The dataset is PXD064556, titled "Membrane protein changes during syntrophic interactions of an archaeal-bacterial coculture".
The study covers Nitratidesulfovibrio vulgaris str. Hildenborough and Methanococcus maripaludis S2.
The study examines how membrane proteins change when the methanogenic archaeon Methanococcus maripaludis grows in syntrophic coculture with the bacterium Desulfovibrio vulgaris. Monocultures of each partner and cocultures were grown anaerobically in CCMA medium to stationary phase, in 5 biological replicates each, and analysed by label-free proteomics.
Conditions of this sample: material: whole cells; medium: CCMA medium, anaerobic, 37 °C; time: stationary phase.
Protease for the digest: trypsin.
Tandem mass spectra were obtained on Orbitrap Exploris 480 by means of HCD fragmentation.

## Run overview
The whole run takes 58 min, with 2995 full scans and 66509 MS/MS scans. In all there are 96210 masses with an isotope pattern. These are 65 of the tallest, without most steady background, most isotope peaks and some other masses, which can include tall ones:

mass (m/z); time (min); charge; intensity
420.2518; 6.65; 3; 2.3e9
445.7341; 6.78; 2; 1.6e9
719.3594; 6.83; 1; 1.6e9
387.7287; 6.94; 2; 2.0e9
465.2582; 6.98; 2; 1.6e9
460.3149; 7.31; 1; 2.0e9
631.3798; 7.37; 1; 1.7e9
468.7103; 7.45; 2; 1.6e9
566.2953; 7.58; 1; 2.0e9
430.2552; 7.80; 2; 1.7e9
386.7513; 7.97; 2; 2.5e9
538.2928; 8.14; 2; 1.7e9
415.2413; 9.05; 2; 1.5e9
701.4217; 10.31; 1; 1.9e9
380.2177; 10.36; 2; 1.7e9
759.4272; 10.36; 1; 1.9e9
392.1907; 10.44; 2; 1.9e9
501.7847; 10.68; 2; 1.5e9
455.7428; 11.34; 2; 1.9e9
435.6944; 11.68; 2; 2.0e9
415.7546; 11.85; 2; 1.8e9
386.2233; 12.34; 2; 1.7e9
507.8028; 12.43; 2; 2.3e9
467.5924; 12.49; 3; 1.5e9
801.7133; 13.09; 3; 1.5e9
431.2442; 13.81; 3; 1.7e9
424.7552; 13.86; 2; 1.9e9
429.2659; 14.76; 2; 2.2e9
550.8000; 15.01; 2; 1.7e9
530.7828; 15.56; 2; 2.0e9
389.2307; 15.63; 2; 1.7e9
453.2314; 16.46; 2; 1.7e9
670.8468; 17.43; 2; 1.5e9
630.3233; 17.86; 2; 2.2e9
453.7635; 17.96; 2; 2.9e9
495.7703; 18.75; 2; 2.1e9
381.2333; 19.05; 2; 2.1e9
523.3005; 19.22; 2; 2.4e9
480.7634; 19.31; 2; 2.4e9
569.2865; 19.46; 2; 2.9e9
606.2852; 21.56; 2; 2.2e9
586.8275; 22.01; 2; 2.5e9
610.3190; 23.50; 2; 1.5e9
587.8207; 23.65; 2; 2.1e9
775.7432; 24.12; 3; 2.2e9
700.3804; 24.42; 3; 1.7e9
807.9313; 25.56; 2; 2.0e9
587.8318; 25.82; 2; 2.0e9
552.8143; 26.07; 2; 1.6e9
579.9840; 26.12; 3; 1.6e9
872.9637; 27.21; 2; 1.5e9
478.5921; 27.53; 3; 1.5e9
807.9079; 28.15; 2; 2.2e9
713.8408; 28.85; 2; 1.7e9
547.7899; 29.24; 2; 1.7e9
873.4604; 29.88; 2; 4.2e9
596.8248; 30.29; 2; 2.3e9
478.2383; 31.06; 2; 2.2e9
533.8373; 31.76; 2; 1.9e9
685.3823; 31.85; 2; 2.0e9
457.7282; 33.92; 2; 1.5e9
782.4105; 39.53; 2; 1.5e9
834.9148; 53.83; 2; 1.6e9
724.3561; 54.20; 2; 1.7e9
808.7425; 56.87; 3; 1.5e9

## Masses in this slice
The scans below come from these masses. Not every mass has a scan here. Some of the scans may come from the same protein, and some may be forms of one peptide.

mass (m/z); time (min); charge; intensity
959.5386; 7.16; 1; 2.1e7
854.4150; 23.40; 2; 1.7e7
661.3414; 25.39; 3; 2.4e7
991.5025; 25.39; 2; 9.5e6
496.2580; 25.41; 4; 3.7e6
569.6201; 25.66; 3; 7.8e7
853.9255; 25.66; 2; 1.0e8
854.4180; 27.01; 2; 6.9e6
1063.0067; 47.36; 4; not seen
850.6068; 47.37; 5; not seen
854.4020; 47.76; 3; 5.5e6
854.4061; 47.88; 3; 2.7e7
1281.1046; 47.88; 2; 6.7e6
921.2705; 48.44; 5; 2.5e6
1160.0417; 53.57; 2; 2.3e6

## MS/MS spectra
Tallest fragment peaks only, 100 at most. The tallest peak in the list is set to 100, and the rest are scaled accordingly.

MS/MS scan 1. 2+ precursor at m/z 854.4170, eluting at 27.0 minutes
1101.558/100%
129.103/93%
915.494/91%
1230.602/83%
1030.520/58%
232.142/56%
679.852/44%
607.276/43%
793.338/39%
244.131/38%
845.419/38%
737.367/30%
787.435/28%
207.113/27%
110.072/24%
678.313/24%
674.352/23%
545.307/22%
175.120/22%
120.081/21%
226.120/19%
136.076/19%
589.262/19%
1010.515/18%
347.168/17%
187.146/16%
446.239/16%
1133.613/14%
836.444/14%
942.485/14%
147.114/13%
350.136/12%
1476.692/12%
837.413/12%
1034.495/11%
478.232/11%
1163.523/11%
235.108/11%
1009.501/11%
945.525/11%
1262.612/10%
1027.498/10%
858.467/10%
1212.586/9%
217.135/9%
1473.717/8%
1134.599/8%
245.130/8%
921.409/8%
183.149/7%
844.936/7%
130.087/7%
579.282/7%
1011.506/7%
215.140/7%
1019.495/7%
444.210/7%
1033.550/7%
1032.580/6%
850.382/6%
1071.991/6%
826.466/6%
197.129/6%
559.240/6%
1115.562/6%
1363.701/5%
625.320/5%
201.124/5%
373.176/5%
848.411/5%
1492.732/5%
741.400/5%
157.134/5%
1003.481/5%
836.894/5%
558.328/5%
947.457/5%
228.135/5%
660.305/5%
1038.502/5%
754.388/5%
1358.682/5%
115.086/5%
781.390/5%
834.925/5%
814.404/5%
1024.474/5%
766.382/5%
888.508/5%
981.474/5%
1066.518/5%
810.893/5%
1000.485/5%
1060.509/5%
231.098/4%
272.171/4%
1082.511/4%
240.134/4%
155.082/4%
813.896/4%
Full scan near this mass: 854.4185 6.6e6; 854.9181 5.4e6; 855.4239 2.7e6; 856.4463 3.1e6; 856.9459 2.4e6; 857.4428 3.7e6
Top candidate: SFDKEADGALEVVN[+0.9840]GR
Confidence: near certain
Not ruled out: none
Matched peaks: {"120.081": "F immonium", "175.120": "y1", "207.113": "a2", "232.142": "y2", "235.108": "b2", "244.131": "internal DK", "347.168": "y3", "350.136": "b3", "373.176": "internal DKE", "444.210": "internal DKEA", "446.239": "y4", "478.232": "b4", "545.307": "y5", "579.282": "a5", "589.262": "b5-H2O", "607.276": "b5", "660.305": "b6-H2O", "674.352": "y6", "678.313": "b6", "679.852": "y13^2+", "737.367": "y14^2+", "787.435": "y7", "793.338": "b7", "810.893": "y15^2+", "845.419": "precursor-H2O^2+", "858.467": "y8", "915.494": "y9", "1030.520": "y10", "1101.558": "y11", "1163.523": "b11", "1212.586": "y12-H2O", "1230.602": "y12", "1473.717": "y14", "1476.692": "b14"}

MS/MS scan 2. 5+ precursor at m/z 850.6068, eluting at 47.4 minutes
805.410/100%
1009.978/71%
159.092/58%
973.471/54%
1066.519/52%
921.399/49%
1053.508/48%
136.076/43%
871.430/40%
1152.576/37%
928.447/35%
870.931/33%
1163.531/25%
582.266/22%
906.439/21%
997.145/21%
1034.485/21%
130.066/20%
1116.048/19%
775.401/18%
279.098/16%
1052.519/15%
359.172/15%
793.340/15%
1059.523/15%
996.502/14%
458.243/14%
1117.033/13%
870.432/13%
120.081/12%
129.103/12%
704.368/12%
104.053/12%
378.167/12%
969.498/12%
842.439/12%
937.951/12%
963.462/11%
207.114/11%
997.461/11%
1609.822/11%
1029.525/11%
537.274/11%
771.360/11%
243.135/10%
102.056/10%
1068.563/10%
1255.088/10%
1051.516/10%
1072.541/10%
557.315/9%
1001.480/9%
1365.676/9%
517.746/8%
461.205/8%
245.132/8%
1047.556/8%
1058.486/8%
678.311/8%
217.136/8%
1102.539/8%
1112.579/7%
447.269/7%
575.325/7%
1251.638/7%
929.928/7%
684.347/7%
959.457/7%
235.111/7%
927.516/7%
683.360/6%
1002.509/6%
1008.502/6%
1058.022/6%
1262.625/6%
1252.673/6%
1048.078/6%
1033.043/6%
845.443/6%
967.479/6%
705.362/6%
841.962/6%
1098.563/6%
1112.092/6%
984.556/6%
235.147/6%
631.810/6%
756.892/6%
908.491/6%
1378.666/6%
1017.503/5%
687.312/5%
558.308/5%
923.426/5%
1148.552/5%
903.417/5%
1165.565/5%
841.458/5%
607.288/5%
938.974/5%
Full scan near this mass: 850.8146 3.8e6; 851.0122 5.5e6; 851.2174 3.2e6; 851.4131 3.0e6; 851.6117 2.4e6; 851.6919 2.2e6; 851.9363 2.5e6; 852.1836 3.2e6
Compared with scan 1, the neutral mass is about 2541.18 Da heavier. Recurring here: scan 1's b2, b6, b7 and b11.
Top candidate: SFDKEADGALEVVNGRADAWVYDMPFNVVFMAEQGKDK
Confidence: near certain
Not ruled out: none
Matched peaks: {"102.056": "E immonium", "104.053": "M immonium", "120.081": "F immonium", "129.103": "y1-H2O", "136.076": "Y immonium", "159.092": "W immonium", "207.114": "a2", "217.136": "internal PF-CO", "235.111": "b2", "243.135": "internal LE", "245.132": "internal PF", "279.098": "internal YD", "359.172": "internal PFN", "378.167": "internal VYD", "458.243": "internal PFNV", "461.205": "b9^2+", "517.746": "b10^2+", "537.274": "y14^3+", "557.315": "y5-H2O", "575.325": "y5", "582.266": "b11^2+", "631.810": "b12^2+", "678.311": "b6", "683.360": "y12^2+", "704.368": "y6", "756.892": "y13^2+", "775.401": "y7", "793.340": "b7", "805.410": "y14^2+", "870.931": "y15^2+", "871.430": "b17-H2O^2+", "906.439": "y8", "921.399": "b9", "928.447": "y16^2+", "937.951": "b18^2+", "963.462": "y25^3+", "973.471": "b19^2+", "1001.480": "y17-NH3^2+", "1009.978": "y17^2+", "1034.485": "b10", "1053.508": "y9", "1059.523": "y18^2+", "1066.519": "b20^2+", "1116.048": "b21^2+", "1152.576": "y10", "1163.531": "b11", "1251.638": "y11", "1255.088": "b23^2+", "1365.676": "y12", "1378.666": "y24-H2O^2+", "1609.822": "y14"}

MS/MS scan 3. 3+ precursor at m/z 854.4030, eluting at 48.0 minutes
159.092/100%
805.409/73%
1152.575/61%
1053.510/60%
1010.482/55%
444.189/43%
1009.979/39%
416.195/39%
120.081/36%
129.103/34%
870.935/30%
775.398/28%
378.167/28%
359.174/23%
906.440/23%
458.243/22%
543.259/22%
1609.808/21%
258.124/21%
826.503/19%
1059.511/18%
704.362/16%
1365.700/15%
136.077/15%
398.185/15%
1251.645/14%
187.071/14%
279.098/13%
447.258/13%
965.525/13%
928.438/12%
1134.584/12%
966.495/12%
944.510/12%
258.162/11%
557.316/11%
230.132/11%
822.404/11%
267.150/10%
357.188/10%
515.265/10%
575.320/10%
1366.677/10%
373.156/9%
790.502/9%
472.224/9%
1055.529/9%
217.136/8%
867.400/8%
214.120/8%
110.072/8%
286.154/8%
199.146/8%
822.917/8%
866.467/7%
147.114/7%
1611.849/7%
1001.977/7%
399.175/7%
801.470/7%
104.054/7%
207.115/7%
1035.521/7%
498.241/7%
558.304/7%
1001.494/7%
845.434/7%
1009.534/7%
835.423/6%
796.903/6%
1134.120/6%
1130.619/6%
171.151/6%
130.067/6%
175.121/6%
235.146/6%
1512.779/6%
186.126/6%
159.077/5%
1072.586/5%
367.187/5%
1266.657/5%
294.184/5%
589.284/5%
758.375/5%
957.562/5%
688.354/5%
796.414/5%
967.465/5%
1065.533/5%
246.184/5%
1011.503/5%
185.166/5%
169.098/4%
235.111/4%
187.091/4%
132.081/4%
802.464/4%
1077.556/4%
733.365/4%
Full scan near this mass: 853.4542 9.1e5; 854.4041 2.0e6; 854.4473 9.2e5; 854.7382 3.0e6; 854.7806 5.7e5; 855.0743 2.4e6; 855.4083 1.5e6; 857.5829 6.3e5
Against scan 2, the neutral mass is about 1687.81 Da lighter. Recurring here: scan 2's y11, y12, y14, y14^2+, y15^2+, y16^2+, y17^2+ and y18^2+.
Top candidate: ADAWVYDMPFNVVFMAEQGKDK
Confidence: near certain
Not ruled out: none
Matched peaks: {"104.054": "M immonium", "120.081": "F immonium", "129.103": "y1-H2O", "136.077": "Y immonium", "147.114": "y1", "159.077": "a2", "159.092": "W immonium", "171.151": "internal VV-CO", "186.126": "internal GK", "187.071": "b2", "199.146": "internal VV", "214.120": "internal NV", "230.132": "internal AW-CO", "258.124": "internal AW", "258.162": "internal WV-CO", "279.098": "internal YD", "286.154": "internal WV", "359.174": "internal PFN", "373.156": "internal DAW", "378.167": "internal VYD", "416.195": "a4", "444.189": "b4", "447.258": "y4", "458.243": "internal PFNV", "472.224": "internal DAWV", "515.265": "a5", "543.259": "b5", "557.316": "internal PFNVV", "575.320": "y5", "704.362": "y6", "758.375": "y7-NH3", "775.398": "y7", "796.903": "y14-NH3^2+", "805.409": "y14^2+", "870.935": "y15^2+", "906.440": "y8", "928.438": "y16^2+", "1009.979": "y17^2+", "1010.482": "y17^2+ isotope", "1053.510": "y9", "1059.511": "y18^2+", "1152.575": "y10", "1251.645": "y11", "1365.700": "y12", "1609.808": "y14"}

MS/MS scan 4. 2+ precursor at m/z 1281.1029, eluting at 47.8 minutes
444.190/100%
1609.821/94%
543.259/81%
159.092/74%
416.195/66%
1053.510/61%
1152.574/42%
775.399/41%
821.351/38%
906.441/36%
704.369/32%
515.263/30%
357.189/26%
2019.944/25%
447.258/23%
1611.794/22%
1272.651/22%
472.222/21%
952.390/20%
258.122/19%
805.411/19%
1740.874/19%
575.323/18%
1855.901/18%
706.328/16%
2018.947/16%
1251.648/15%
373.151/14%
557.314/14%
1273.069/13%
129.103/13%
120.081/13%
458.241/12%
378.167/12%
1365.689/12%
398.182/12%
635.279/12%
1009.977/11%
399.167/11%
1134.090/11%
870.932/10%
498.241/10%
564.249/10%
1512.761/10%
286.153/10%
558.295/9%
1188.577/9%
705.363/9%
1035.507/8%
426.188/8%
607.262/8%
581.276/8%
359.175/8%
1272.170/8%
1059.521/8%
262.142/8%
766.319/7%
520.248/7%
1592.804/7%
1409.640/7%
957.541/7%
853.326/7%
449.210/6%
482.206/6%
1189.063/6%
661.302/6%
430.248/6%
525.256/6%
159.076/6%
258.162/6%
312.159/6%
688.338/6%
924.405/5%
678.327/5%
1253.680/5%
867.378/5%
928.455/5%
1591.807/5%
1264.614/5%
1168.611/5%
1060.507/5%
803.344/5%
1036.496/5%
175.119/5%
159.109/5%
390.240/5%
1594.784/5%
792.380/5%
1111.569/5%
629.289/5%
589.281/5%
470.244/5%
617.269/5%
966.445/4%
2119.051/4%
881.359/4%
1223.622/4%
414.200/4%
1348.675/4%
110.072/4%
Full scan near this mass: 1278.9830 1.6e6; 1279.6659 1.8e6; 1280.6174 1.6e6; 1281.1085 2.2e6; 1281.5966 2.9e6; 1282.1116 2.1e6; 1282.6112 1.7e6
The same neutral mass as scan 3, at another charge and at about the same time. Shared peaks include that scan's y11, y12, y14, y14^2+, y15^2+, y16^2+, y17^2+ and y18^2+.
Top candidate: ADAWVYDMPFNVVFMAEQGKDK
Confidence: near certain
Not ruled out: none
Matched peaks: {"120.081": "F immonium", "129.103": "y1-H2O", "159.076": "a2", "159.092": "W immonium", "262.142": "y2", "359.175": "internal PFN", "373.151": "internal DAW", "378.167": "internal VYD", "390.240": "y3", "416.195": "a4", "444.190": "b4", "447.258": "y4", "458.241": "internal PFNV", "472.222": "internal DAWV", "515.263": "a5", "525.256": "b5-H2O", "543.259": "b5", "557.314": "y5-H2O", "558.295": "y5-NH3", "564.249": "internal WVYD", "575.323": "y5", "678.327": "a6", "704.369": "y6", "706.328": "b6", "775.399": "y7", "803.344": "b7-H2O", "805.411": "y14^2+", "821.351": "b7", "870.932": "y15^2+", "906.441": "y8", "928.455": "y16^2+", "952.390": "b8", "1009.977": "y17^2+", "1035.507": "y9-H2O", "1036.496": "y9-NH3", "1053.510": "y9", "1059.521": "y18^2+", "1152.574": "y10", "1251.648": "y11", "1348.675": "y12-NH3", "1365.689": "y12", "1409.640": "b12", "1512.761": "y13", "1591.807": "y14-H2O", "1592.804": "y14-NH3", "1609.821": "y14", "1740.874": "y15", "1855.901": "y16", "2018.947": "y17", "2019.944": "y17 isotope"}

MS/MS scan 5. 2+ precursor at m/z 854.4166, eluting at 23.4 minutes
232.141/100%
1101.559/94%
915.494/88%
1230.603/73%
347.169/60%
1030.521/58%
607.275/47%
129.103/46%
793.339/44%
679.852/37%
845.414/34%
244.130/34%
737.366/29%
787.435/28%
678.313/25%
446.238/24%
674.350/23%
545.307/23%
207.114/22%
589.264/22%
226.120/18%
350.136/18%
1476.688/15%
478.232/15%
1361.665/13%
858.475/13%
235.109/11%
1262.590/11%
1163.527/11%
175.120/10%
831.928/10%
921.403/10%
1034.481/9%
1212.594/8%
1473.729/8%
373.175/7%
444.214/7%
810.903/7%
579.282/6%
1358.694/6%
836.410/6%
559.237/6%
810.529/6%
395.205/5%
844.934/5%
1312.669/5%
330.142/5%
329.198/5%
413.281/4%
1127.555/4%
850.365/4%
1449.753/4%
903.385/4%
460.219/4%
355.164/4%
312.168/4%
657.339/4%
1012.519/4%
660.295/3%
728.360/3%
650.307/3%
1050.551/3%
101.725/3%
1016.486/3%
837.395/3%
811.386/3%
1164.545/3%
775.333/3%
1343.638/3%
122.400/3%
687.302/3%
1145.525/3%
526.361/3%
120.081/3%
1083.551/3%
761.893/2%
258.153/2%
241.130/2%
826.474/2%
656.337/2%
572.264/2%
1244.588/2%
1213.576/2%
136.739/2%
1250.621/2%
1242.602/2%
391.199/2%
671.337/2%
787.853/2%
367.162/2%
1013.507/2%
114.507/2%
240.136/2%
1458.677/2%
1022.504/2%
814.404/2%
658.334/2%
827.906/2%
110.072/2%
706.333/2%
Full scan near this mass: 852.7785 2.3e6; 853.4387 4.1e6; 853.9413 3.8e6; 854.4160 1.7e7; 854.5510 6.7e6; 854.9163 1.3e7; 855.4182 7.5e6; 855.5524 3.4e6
Same precursor as scan 1, but 4 min earlier. The peaks in common include that scan's y9, y10, y11, y12, y13^2+, y14, y14^2+ and y15^2+.
Top candidate: SFDKEADGALEVVN[+0.9840]GR
Confidence: near certain
Not ruled out: none
Matched peaks: {"120.081": "F immonium", "175.120": "y1", "207.114": "a2", "232.141": "y2", "235.109": "b2", "244.130": "internal DK", "330.142": "y3-NH3", "347.169": "y3", "350.136": "b3", "355.164": "internal DKE-H2O", "373.175": "internal DKE", "391.199": "internal FDK", "444.214": "internal DKEA", "446.238": "y4", "460.219": "b4-H2O", "478.232": "b4", "545.307": "y5", "579.282": "a5", "589.264": "b5-H2O", "607.275": "b5", "656.337": "y6-H2O", "671.337": "y13-NH3^2+", "674.350": "y6", "678.313": "b6", "679.852": "y13^2+", "728.360": "y14-H2O^2+", "737.366": "y14^2+", "775.333": "b7-H2O", "787.435": "y7", "793.339": "b7", "810.903": "y15^2+", "845.414": "precursor-H2O^2+", "850.365": "b8", "858.475": "y8", "903.385": "b9-H2O", "915.494": "y9", "921.403": "b9", "1012.519": "y10-H2O", "1030.521": "y10", "1034.481": "b10", "1083.551": "y11-H2O", "1101.559": "y11", "1145.525": "b11-H2O", "1163.527": "b11", "1212.594": "y12-H2O", "1213.576": "y12-NH3", "1230.603": "y12", "1244.588": "b12-H2O", "1262.590": "b12", "1358.694": "y13", "1361.665": "b13", "1458.677": "b14-H2O", "1473.729": "y14", "1476.688": "b14"}

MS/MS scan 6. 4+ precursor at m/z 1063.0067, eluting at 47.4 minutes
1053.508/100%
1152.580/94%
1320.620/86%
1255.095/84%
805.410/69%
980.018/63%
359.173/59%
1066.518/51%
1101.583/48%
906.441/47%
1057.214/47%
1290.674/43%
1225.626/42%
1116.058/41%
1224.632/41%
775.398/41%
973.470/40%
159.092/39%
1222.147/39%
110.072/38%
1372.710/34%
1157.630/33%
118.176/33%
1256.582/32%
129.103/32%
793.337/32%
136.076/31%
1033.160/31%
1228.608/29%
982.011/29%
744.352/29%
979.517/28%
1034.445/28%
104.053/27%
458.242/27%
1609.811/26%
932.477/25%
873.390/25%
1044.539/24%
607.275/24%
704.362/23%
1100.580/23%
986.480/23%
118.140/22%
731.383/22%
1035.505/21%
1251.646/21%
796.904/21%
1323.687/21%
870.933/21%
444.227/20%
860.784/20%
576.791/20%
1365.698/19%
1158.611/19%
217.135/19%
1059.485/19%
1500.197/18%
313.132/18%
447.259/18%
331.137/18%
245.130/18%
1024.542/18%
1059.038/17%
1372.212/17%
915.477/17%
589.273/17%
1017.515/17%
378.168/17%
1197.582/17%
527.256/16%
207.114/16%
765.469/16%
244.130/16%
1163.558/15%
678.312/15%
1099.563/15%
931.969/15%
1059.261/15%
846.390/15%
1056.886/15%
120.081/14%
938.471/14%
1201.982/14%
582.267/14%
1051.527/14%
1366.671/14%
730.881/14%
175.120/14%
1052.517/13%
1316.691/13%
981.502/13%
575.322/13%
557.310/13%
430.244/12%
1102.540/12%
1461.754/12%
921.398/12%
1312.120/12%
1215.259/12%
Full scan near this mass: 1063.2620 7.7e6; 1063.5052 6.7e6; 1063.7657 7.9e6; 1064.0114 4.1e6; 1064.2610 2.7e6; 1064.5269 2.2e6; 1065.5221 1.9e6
Same neutral mass as scan 2, at another charge and at about the same time. Recurring here: that scan's y8, y9, y10, y11, y12, y14, y14^2+ and y15^2+.
Top candidate: SFDKEADGALEVVNGRADAWVYDMPFNVVFMAEQGKDK
Confidence: near certain
Not ruled out: none
Matched peaks: {"104.053": "M immonium", "120.081": "F immonium", "129.103": "y1-H2O", "136.076": "Y immonium", "159.092": "W immonium", "207.114": "a2", "217.135": "internal PF-CO", "244.130": "y2-H2O", "245.130": "internal PF", "359.173": "internal PFN", "378.168": "internal VYD", "447.259": "y4", "458.242": "internal PFNV", "527.256": "y9^2+", "557.310": "y5-H2O", "575.322": "y5", "576.791": "y10^2+", "582.267": "b11^2+", "589.273": "b5-H2O", "607.275": "b5", "678.312": "b6", "704.362": "y6", "775.398": "y7", "793.337": "b7", "796.904": "y14-NH3^2+", "805.410": "y14^2+", "870.933": "y15^2+", "906.441": "y8", "921.398": "b9", "973.470": "b19^2+", "1033.160": "b28^3+", "1035.505": "y9-H2O", "1053.508": "y9", "1066.518": "b20^2+", "1116.058": "b21^2+", "1152.580": "y10", "1197.582": "b22^2+", "1251.646": "y11", "1255.095": "b23^2+", "1320.620": "b24^2+", "1365.698": "y12", "1609.811": "y14"}

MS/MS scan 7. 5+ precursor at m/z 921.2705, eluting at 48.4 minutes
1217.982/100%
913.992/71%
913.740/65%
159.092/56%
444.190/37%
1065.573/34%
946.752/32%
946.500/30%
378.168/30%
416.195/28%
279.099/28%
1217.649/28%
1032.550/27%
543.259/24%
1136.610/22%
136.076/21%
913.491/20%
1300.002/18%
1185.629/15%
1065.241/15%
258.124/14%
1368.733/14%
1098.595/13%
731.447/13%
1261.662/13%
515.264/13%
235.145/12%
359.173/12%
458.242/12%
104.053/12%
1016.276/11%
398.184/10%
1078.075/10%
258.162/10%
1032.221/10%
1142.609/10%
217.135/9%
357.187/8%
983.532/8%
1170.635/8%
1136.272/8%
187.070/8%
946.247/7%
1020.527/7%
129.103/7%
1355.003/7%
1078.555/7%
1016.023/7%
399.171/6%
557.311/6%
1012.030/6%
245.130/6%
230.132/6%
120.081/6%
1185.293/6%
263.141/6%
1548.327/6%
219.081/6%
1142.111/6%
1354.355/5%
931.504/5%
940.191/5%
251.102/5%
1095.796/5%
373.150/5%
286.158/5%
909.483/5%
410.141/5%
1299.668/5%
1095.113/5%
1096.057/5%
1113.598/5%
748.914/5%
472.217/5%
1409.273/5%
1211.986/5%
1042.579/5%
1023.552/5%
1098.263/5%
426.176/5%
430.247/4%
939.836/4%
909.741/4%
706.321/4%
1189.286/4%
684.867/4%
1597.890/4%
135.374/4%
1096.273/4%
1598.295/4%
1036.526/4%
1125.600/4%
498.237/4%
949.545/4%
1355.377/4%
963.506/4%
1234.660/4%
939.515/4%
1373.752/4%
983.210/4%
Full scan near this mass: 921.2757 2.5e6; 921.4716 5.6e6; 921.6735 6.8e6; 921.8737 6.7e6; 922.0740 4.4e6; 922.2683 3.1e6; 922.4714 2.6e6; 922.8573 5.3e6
Relative to scan 4, this peptide measures about 2041.12 Da heavier. The peaks in common include scan 4's b4, b5 and b6.
Top candidate: ADAWVYDMPFNVVFMAEQGKDKVVHLDKPFTYEPLGFGIK
Confidence: very likely
Not ruled out: none
Matched peaks: {"104.053": "M immonium", "120.081": "F immonium", "129.103": "y1-H2O", "136.076": "Y immonium", "159.092": "W immonium", "187.070": "b2", "359.173": "internal PFN", "373.150": "internal DAW", "378.168": "internal VYD", "410.141": "internal YDM", "416.195": "a4", "426.176": "b4-H2O", "444.190": "b4", "458.242": "internal PFNV", "472.217": "internal DAWV", "515.264": "a5", "543.259": "b5", "557.311": "internal PFNVV", "684.867": "y12^2+", "706.321": "b6", "731.447": "y7", "748.914": "y13^2+", "931.504": "y16^2+", "939.515": "y25^3+", "1023.552": "y9", "1032.221": "y27^3+", "1032.550": "y27^3+ isotope", "1065.241": "y28^3+", "1065.573": "y28^3+ isotope", "1098.263": "y29^3+", "1098.595": "y29^3+ isotope", "1136.272": "y30^3+", "1136.610": "y30^3+ isotope", "1185.293": "y31^3+", "1185.629": "y31^3+ isotope", "1217.649": "y32^3+", "1217.982": "y32^3+ isotope", "1299.668": "y34^3+", "1300.002": "y34^3+ isotope", "1368.733": "y12"}

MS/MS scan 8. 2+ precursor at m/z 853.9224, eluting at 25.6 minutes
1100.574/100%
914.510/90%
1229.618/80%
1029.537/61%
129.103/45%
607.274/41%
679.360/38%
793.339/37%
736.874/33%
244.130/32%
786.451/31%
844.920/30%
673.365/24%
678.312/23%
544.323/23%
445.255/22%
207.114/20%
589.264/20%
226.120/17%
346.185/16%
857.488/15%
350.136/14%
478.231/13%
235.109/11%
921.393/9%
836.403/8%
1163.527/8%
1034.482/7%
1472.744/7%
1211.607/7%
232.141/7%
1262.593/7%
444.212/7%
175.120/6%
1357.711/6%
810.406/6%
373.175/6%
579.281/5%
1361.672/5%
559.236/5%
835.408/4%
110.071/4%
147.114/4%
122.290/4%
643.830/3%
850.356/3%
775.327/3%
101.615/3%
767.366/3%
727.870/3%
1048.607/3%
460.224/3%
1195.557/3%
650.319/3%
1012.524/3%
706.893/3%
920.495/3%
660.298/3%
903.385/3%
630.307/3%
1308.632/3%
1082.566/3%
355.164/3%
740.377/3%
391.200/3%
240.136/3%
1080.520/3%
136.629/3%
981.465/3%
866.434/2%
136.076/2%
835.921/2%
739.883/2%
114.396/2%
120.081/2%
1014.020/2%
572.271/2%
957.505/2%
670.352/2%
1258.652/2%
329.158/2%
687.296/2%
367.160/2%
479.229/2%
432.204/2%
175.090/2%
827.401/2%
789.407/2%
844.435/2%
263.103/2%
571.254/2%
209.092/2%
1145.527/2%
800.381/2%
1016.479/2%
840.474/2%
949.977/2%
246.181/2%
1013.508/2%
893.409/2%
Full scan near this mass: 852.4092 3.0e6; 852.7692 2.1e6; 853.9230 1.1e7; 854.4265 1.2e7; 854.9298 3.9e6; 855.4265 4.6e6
Compared with scan 5, this peptide measures about 0.99 Da lighter. Shared peaks include scan 5's b8, b9, b10, b11, b12, b13, y1 and y2. Moved by the same mass: that scan's y3 to 346.185, y4 to 445.255, y5 to 544.323, y6 to 673.365, y7 to 786.451.
Top candidate: SFDKEADGALEVVNGR
Confidence: near certain
Not ruled out: none
Matched peaks: {"120.081": "F immonium", "175.120": "y1", "207.114": "a2", "232.141": "y2", "235.109": "b2", "244.130": "internal DK", "263.103": "internal FD", "329.158": "y3-NH3", "346.185": "y3", "350.136": "b3", "355.164": "internal DKE-H2O", "373.175": "internal DKE", "391.200": "internal FDK", "444.212": "internal DKEA", "445.255": "y4", "460.224": "b4-H2O", "478.231": "b4", "544.323": "y5", "579.281": "a5", "589.264": "b5-H2O", "607.274": "b5", "650.319": "a6", "660.298": "b6-H2O", "670.352": "y13-H2O^2+", "673.365": "y6", "678.312": "b6", "679.360": "y13^2+", "727.870": "y14-H2O^2+", "736.874": "y14^2+", "775.327": "b7-H2O", "786.451": "y7", "793.339": "b7", "810.406": "y15^2+", "844.920": "precursor-H2O^2+", "850.356": "b8", "857.488": "y8", "893.409": "a9", "903.385": "b9-H2O", "914.510": "y9", "921.393": "b9", "1016.479": "b10-H2O", "1029.537": "y10", "1034.482": "b10", "1082.566": "y11-H2O", "1100.574": "y11", "1163.527": "b11", "1211.607": "y12-H2O", "1229.618": "y12", "1262.593": "b12", "1357.711": "y13", "1361.672": "b13", "1472.744": "y14"}

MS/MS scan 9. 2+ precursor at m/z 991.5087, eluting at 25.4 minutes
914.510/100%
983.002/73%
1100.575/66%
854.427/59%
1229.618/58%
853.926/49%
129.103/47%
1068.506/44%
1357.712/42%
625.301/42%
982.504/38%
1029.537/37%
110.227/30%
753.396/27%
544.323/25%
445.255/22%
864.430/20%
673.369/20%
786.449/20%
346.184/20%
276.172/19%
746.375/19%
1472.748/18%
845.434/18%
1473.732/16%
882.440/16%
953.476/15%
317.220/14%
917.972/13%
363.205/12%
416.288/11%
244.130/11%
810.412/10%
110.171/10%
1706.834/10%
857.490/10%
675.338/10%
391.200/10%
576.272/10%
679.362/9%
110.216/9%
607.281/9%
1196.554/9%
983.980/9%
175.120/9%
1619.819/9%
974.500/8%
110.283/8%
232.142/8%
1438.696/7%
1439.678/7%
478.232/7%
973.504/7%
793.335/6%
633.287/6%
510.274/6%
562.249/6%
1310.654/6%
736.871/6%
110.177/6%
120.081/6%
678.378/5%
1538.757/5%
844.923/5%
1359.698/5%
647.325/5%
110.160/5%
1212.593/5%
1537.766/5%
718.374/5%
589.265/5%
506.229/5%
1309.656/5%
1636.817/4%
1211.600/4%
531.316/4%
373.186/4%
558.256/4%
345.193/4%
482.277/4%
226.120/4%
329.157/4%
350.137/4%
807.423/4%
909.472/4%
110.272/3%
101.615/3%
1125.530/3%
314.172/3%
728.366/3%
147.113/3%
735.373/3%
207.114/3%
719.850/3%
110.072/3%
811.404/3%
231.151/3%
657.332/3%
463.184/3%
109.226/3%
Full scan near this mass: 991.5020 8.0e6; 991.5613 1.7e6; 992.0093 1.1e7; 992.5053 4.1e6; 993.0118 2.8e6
Against scan 8, the neutral mass is about 275.17 Da heavier. Shared peaks include scan 8's y10, y11, y12, y13, y13^2+, y14, y14^2+ and y15^2+. Shifted by that mass: scan 8's b2 to 510.274 (b4 here), b3 to 625.301 (b5 here), b4 to 753.396 (b6 here), b5 to 882.440 (b7 here), b6 to 953.476 (b8 here).
Top candidate: FKSFDKEADGALEVVNGR
Confidence: near certain
Not ruled out: none
Matched peaks: {"120.081": "F immonium", "175.120": "y1", "232.142": "y2", "244.130": "internal DK", "276.172": "b2", "314.172": "internal ALE", "329.157": "y3-NH3", "345.193": "b3-H2O", "346.184": "y3", "350.137": "internal SFD", "363.205": "b3", "391.200": "internal FDK", "445.255": "y4", "478.232": "internal KSFD", "482.277": "a4", "510.274": "b4", "544.323": "y5", "625.301": "b5", "673.369": "y6", "679.362": "y13^2+", "719.850": "b13^2+", "728.366": "y14-NH3^2+", "736.871": "y14^2+", "753.396": "b6", "786.449": "y7", "810.412": "y15^2+", "844.923": "y16-H2O^2+", "853.926": "y16^2+", "854.427": "y16^2+ isotope", "857.490": "y8", "864.430": "b7-H2O", "882.440": "b7", "914.510": "y9", "917.972": "y17^2+", "953.476": "b8", "982.504": "precursor-H2O^2+", "983.002": "precursor-NH3^2+", "1029.537": "y10", "1068.506": "b9", "1100.575": "y11", "1125.530": "b10", "1196.554": "b11", "1211.600": "y12-H2O", "1212.593": "y12-NH3", "1229.618": "y12", "1309.656": "b12", "1310.654": "b12 isotope", "1357.712": "y13", "1438.696": "b13", "1472.748": "y14", "1537.766": "b14", "1538.757": "b14 isotope", "1619.819": "y15", "1636.817": "b15", "1706.834": "y16"}

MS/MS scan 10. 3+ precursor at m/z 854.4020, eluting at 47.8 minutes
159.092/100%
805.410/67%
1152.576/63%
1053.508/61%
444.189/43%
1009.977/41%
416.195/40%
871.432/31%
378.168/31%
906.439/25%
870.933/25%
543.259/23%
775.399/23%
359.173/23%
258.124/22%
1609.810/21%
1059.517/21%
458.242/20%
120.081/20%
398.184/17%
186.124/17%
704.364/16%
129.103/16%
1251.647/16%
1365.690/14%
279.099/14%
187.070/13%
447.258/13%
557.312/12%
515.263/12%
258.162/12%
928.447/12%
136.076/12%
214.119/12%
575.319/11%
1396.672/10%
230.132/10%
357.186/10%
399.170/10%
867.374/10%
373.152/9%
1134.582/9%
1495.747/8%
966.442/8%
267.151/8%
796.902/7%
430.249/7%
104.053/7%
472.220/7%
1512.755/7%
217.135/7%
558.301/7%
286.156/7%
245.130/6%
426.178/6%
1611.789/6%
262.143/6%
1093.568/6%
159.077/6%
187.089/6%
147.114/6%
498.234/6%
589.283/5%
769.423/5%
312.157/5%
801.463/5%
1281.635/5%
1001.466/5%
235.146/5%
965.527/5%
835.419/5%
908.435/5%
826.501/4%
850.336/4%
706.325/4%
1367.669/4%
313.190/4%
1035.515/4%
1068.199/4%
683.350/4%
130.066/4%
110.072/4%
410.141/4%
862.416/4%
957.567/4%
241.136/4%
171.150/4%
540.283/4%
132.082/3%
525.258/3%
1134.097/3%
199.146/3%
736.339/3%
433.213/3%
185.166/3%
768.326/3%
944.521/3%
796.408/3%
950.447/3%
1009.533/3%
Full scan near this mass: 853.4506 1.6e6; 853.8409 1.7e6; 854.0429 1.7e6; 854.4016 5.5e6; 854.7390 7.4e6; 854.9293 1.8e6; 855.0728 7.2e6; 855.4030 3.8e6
Same precursor as scan 3 and at about the same time. The peaks in common include scan 3's y11, y12, y14, y14^2+, y15^2+, y16^2+, y17^2+ and y18^2+.
Top candidate: ADAWVYDMPFNVVFMAEQGKDK
Confidence: near certain
Not ruled out: none
Matched peaks: {"104.053": "M immonium", "120.081": "F immonium", "129.103": "y1-H2O", "136.076": "Y immonium", "147.114": "y1", "159.077": "a2", "159.092": "W immonium", "171.150": "internal VV-CO", "186.124": "internal GK", "187.070": "b2", "199.146": "internal VV", "214.119": "internal NV", "217.135": "internal PF-CO", "245.130": "internal PF", "258.124": "internal AW", "258.162": "internal WV-CO", "262.143": "y2", "279.099": "internal YD", "286.156": "internal WV", "313.190": "internal NVV", "359.173": "internal PFN", "373.152": "internal DAW", "378.168": "internal VYD", "410.141": "internal YDM", "416.195": "a4", "426.178": "b4-H2O", "444.189": "b4", "447.258": "y4", "458.242": "internal PFNV", "472.220": "internal DAWV", "515.263": "a5", "543.259": "b5", "557.312": "y5-H2O", "575.319": "y5", "683.350": "y12^2+", "704.364": "y6", "706.325": "b6", "775.399": "y7", "796.408": "y14-H2O^2+", "796.902": "y14-NH3^2+", "805.410": "y14^2+", "862.416": "y15-NH3^2+", "870.933": "y15^2+", "871.432": "y15^2+ isotope", "906.439": "y8", "928.447": "y16^2+", "1001.466": "y17-NH3^2+", "1009.977": "y17^2+", "1053.508": "y9", "1059.517": "y18^2+", "1152.576": "y10", "1251.647": "y11", "1365.690": "y12", "1495.747": "y13-NH3", "1512.755": "y13", "1609.810": "y14"}

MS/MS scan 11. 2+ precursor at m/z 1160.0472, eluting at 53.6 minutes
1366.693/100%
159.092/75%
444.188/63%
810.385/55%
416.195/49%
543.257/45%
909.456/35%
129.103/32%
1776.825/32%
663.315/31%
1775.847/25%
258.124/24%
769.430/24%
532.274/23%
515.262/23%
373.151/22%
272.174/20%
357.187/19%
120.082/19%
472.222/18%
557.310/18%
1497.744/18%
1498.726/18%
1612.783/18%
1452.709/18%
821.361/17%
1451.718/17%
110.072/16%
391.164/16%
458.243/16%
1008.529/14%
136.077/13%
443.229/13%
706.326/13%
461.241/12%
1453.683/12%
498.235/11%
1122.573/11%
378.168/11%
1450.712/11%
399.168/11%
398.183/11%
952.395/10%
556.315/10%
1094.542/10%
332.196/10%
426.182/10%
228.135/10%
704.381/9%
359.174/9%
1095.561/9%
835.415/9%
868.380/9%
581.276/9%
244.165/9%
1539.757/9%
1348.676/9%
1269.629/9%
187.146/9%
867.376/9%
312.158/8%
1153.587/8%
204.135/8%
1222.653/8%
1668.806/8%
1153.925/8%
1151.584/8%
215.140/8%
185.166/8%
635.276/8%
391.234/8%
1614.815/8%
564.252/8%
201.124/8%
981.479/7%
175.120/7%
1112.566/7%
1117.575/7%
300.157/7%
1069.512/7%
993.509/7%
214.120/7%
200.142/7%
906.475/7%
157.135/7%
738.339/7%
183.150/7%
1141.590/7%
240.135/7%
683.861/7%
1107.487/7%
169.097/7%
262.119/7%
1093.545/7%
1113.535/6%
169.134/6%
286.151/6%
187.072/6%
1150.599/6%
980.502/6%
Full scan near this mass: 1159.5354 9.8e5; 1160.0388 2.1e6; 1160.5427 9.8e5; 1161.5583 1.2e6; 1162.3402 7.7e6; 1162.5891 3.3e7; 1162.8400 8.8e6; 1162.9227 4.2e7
Top candidate: ADAWVYDMPFNVVFMAEQGK isolated at M+1
Confidence: near certain
Not ruled out: none
Matched peaks: {"120.082": "F immonium", "129.103": "y1-H2O", "136.077": "Y immonium", "159.092": "W immonium", "187.072": "b2", "204.135": "y2", "214.120": "internal NV", "258.124": "internal AW", "262.119": "internal FN", "332.196": "y3", "359.174": "internal PFN", "373.151": "internal DAW", "378.168": "internal VYD", "416.195": "a4", "426.182": "b4-H2O", "443.229": "y4-H2O", "444.188": "b4", "458.243": "internal PFNV", "461.241": "y4", "472.222": "internal DAWV", "515.262": "a5", "532.274": "y5", "543.257": "b5", "557.310": "internal PFNVV", "564.252": "internal WVYD", "663.315": "y6", "683.861": "y12^2+", "704.381": "internal PFNVVF", "706.326": "b6", "810.385": "y7", "821.361": "b7", "909.456": "y8", "952.395": "b8", "1008.529": "y9", "1122.573": "y10", "1269.629": "y11", "1348.676": "y12-H2O", "1366.693": "y12", "1497.744": "y13", "1612.783": "y14", "1775.847": "y15"}

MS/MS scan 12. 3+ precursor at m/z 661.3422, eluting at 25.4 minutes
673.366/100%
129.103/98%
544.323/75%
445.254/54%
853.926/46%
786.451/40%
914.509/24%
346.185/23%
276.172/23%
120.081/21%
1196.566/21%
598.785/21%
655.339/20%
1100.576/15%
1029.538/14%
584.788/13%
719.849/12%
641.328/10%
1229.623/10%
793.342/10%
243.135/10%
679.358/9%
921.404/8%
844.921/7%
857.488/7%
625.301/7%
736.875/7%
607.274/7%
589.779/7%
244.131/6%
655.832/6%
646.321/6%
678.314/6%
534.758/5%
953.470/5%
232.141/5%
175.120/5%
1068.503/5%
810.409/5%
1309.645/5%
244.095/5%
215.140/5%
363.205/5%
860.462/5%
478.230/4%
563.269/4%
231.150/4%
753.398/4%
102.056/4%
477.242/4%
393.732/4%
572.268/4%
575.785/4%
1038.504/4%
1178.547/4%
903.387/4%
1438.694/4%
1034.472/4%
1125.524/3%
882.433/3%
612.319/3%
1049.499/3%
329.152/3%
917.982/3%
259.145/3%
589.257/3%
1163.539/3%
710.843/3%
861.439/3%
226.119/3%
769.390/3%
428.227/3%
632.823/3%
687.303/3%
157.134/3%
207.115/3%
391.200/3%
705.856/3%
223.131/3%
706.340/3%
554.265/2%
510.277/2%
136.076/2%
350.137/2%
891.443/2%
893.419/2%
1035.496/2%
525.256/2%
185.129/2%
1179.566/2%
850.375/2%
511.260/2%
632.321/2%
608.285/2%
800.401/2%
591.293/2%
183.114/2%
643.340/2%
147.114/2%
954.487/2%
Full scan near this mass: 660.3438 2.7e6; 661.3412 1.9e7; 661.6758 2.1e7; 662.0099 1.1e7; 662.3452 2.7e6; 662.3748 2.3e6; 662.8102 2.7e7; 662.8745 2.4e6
Same neutral mass as scan 9, in a different charge state and at about the same time. The peaks in common include that scan's y9, y10, y11, y12, y13^2+, y14^2+, y15^2+ and y16^2+.
Top candidate: FKSFDKEADGALEVVNGR
Confidence: near certain
Not ruled out: none
Matched peaks: {"102.056": "E immonium", "120.081": "F immonium", "157.134": "internal AL-CO", "175.120": "y1", "185.129": "internal AL", "215.140": "internal LE-CO", "223.131": "y4^2+", "232.141": "y2", "243.135": "internal LE", "244.095": "internal ADG", "244.131": "internal DK", "259.145": "b2-NH3", "276.172": "b2", "346.185": "y3", "350.137": "internal SFD", "363.205": "b3", "391.200": "internal FDK", "393.732": "y7^2+", "428.227": "y4-NH3", "445.254": "y4", "477.242": "b8^2+", "478.230": "internal KSFD", "510.277": "b4", "534.758": "b9^2+", "544.323": "y5", "554.265": "b10-H2O^2+", "563.269": "b10^2+", "589.779": "b11-H2O^2+", "598.785": "b11^2+", "612.319": "y17^3+", "625.301": "b5", "646.321": "b12-H2O^2+", "655.339": "precursor-H2O^3+", "673.366": "y6", "679.358": "y13^2+", "710.843": "b13-H2O^2+", "719.849": "b13^2+", "736.875": "y14^2+", "753.398": "b6", "769.390": "b14^2+", "786.451": "y7", "810.409": "y15^2+", "844.921": "y16-H2O^2+", "853.926": "y16^2+", "857.488": "y8", "882.433": "b7", "914.509": "y9", "953.470": "b8", "1029.538": "y10", "1068.503": "b9", "1100.576": "y11", "1125.524": "b10", "1178.547": "b11-H2O", "1196.566": "b11", "1229.623": "y12", "1309.645": "b12", "1438.694": "b13"}

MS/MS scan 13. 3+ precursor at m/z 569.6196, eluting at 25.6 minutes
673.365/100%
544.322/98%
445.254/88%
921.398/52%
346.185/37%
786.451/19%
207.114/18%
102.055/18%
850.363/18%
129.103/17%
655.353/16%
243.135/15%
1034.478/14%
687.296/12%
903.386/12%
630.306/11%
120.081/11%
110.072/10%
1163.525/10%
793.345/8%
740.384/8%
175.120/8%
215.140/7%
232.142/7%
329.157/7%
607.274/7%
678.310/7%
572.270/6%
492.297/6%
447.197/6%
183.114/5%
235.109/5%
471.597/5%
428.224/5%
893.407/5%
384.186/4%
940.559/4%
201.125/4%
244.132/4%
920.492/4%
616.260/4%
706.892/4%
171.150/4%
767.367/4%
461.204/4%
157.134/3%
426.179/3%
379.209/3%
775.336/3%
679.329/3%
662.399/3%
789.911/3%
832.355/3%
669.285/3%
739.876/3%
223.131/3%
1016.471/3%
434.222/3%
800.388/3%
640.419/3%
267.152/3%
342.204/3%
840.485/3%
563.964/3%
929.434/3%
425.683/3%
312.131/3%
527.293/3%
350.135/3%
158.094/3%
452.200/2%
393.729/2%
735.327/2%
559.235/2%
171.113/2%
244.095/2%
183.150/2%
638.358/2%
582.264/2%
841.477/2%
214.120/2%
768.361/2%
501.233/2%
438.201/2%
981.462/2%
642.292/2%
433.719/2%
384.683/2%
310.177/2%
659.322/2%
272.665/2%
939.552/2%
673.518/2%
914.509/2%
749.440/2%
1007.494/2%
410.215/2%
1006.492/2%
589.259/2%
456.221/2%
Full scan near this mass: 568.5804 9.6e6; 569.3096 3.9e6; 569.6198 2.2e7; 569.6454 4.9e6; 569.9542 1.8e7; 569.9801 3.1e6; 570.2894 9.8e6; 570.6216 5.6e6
The same neutral mass as scan 8, in a different charge state and at about the same time. The peaks in common include scan 8's y1, y2, y3, y4, y5, y6, y7 and y9.
Top candidate: SFDKEADGALEVVNGR
Confidence: near certain
Not ruled out: none
Matched peaks: {"102.055": "E immonium", "120.081": "F immonium", "158.094": "y1-NH3", "175.120": "y1", "207.114": "a2", "214.120": "internal VN", "215.140": "internal LE-CO", "223.131": "y4^2+", "232.142": "y2", "235.109": "b2", "243.135": "internal LE", "244.095": "internal ADG", "244.132": "internal DK", "272.665": "y5^2+", "329.157": "y3-NH3", "342.204": "internal LEV", "346.185": "y3", "350.135": "b3", "393.729": "y7^2+", "425.683": "b8^2+", "428.224": "y4-NH3", "445.254": "y4", "452.200": "b9-H2O^2+", "461.204": "b9^2+", "527.293": "y5-NH3", "544.322": "y5", "582.264": "b11^2+", "589.259": "b5-H2O", "607.274": "b5", "655.353": "y6-H2O", "673.365": "y6", "678.310": "b6", "775.336": "b7-H2O", "786.451": "y7", "793.345": "b7", "832.355": "b8-H2O", "850.363": "b8", "893.407": "a9", "903.386": "b9-H2O", "914.509": "y9", "921.398": "b9", "1006.492": "a10", "1007.494": "a10 isotope", "1016.471": "b10-H2O", "1034.478": "b10", "1163.525": "b11"}

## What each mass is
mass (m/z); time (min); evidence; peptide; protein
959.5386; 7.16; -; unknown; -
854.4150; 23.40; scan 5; SFDKEADGALEVVN[+0.9840]GR; Amino acid ABC transporter, periplasmic amino acid-binding protein (Q72DG3)
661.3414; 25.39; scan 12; FKSFDKEADGALEVVNGR; Amino acid ABC transporter, periplasmic amino acid-binding protein (Q72DG3)
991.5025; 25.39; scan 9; FKSFDKEADGALEVVNGR; Amino acid ABC transporter, periplasmic amino acid-binding protein (Q72DG3)
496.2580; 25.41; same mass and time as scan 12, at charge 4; FKSFDKEADGALEVVNGR; Amino acid ABC transporter, periplasmic amino acid-binding protein (Q72DG3)
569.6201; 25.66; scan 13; SFDKEADGALEVVNGR; Amino acid ABC transporter, periplasmic amino acid-binding protein (Q72DG3)
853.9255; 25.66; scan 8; SFDKEADGALEVVNGR; Amino acid ABC transporter, periplasmic amino acid-binding protein (Q72DG3)
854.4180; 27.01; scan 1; SFDKEADGALEVVN[+0.9840]GR; Amino acid ABC transporter, periplasmic amino acid-binding protein (Q72DG3)
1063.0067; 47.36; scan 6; SFDKEADGALEVVNGRADAWVYDMPFNVVFMAEQGKDK; Amino acid ABC transporter, periplasmic amino acid-binding protein (Q72DG3)
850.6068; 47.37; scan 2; SFDKEADGALEVVNGRADAWVYDMPFNVVFMAEQGKDK; Amino acid ABC transporter, periplasmic amino acid-binding protein (Q72DG3)
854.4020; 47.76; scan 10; ADAWVYDMPFNVVFMAEQGKDK; Amino acid ABC transporter, periplasmic amino acid-binding protein (Q72DG3)
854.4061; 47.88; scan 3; ADAWVYDMPFNVVFMAEQGKDK; Amino acid ABC transporter, periplasmic amino acid-binding protein (Q72DG3)
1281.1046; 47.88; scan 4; ADAWVYDMPFNVVFMAEQGKDK; Amino acid ABC transporter, periplasmic amino acid-binding protein (Q72DG3)
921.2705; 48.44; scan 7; ADAWVYDMPFNVVFMAEQGKDKVVHLDKPFTYEPLGFGIK; Amino acid ABC transporter, periplasmic amino acid-binding protein (Q72DG3)
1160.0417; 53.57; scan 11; ADAWVYDMPFNVVFMAEQGK isolated at M+1; Amino acid ABC transporter, periplasmic amino acid-binding protein (Q72DG3)

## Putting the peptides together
- Scans 1, 2, 3, 4, 5, 6, 7, 8, 9, 10, 11, 12 and 13: 6 peptides of Amino acid ABC transporter, periplasmic amino acid-binding protein (DVU_0966, Q72DG3, Nitratidesulfovibrio vulgaris). These scans cover residues 174-231 of its 272 residues.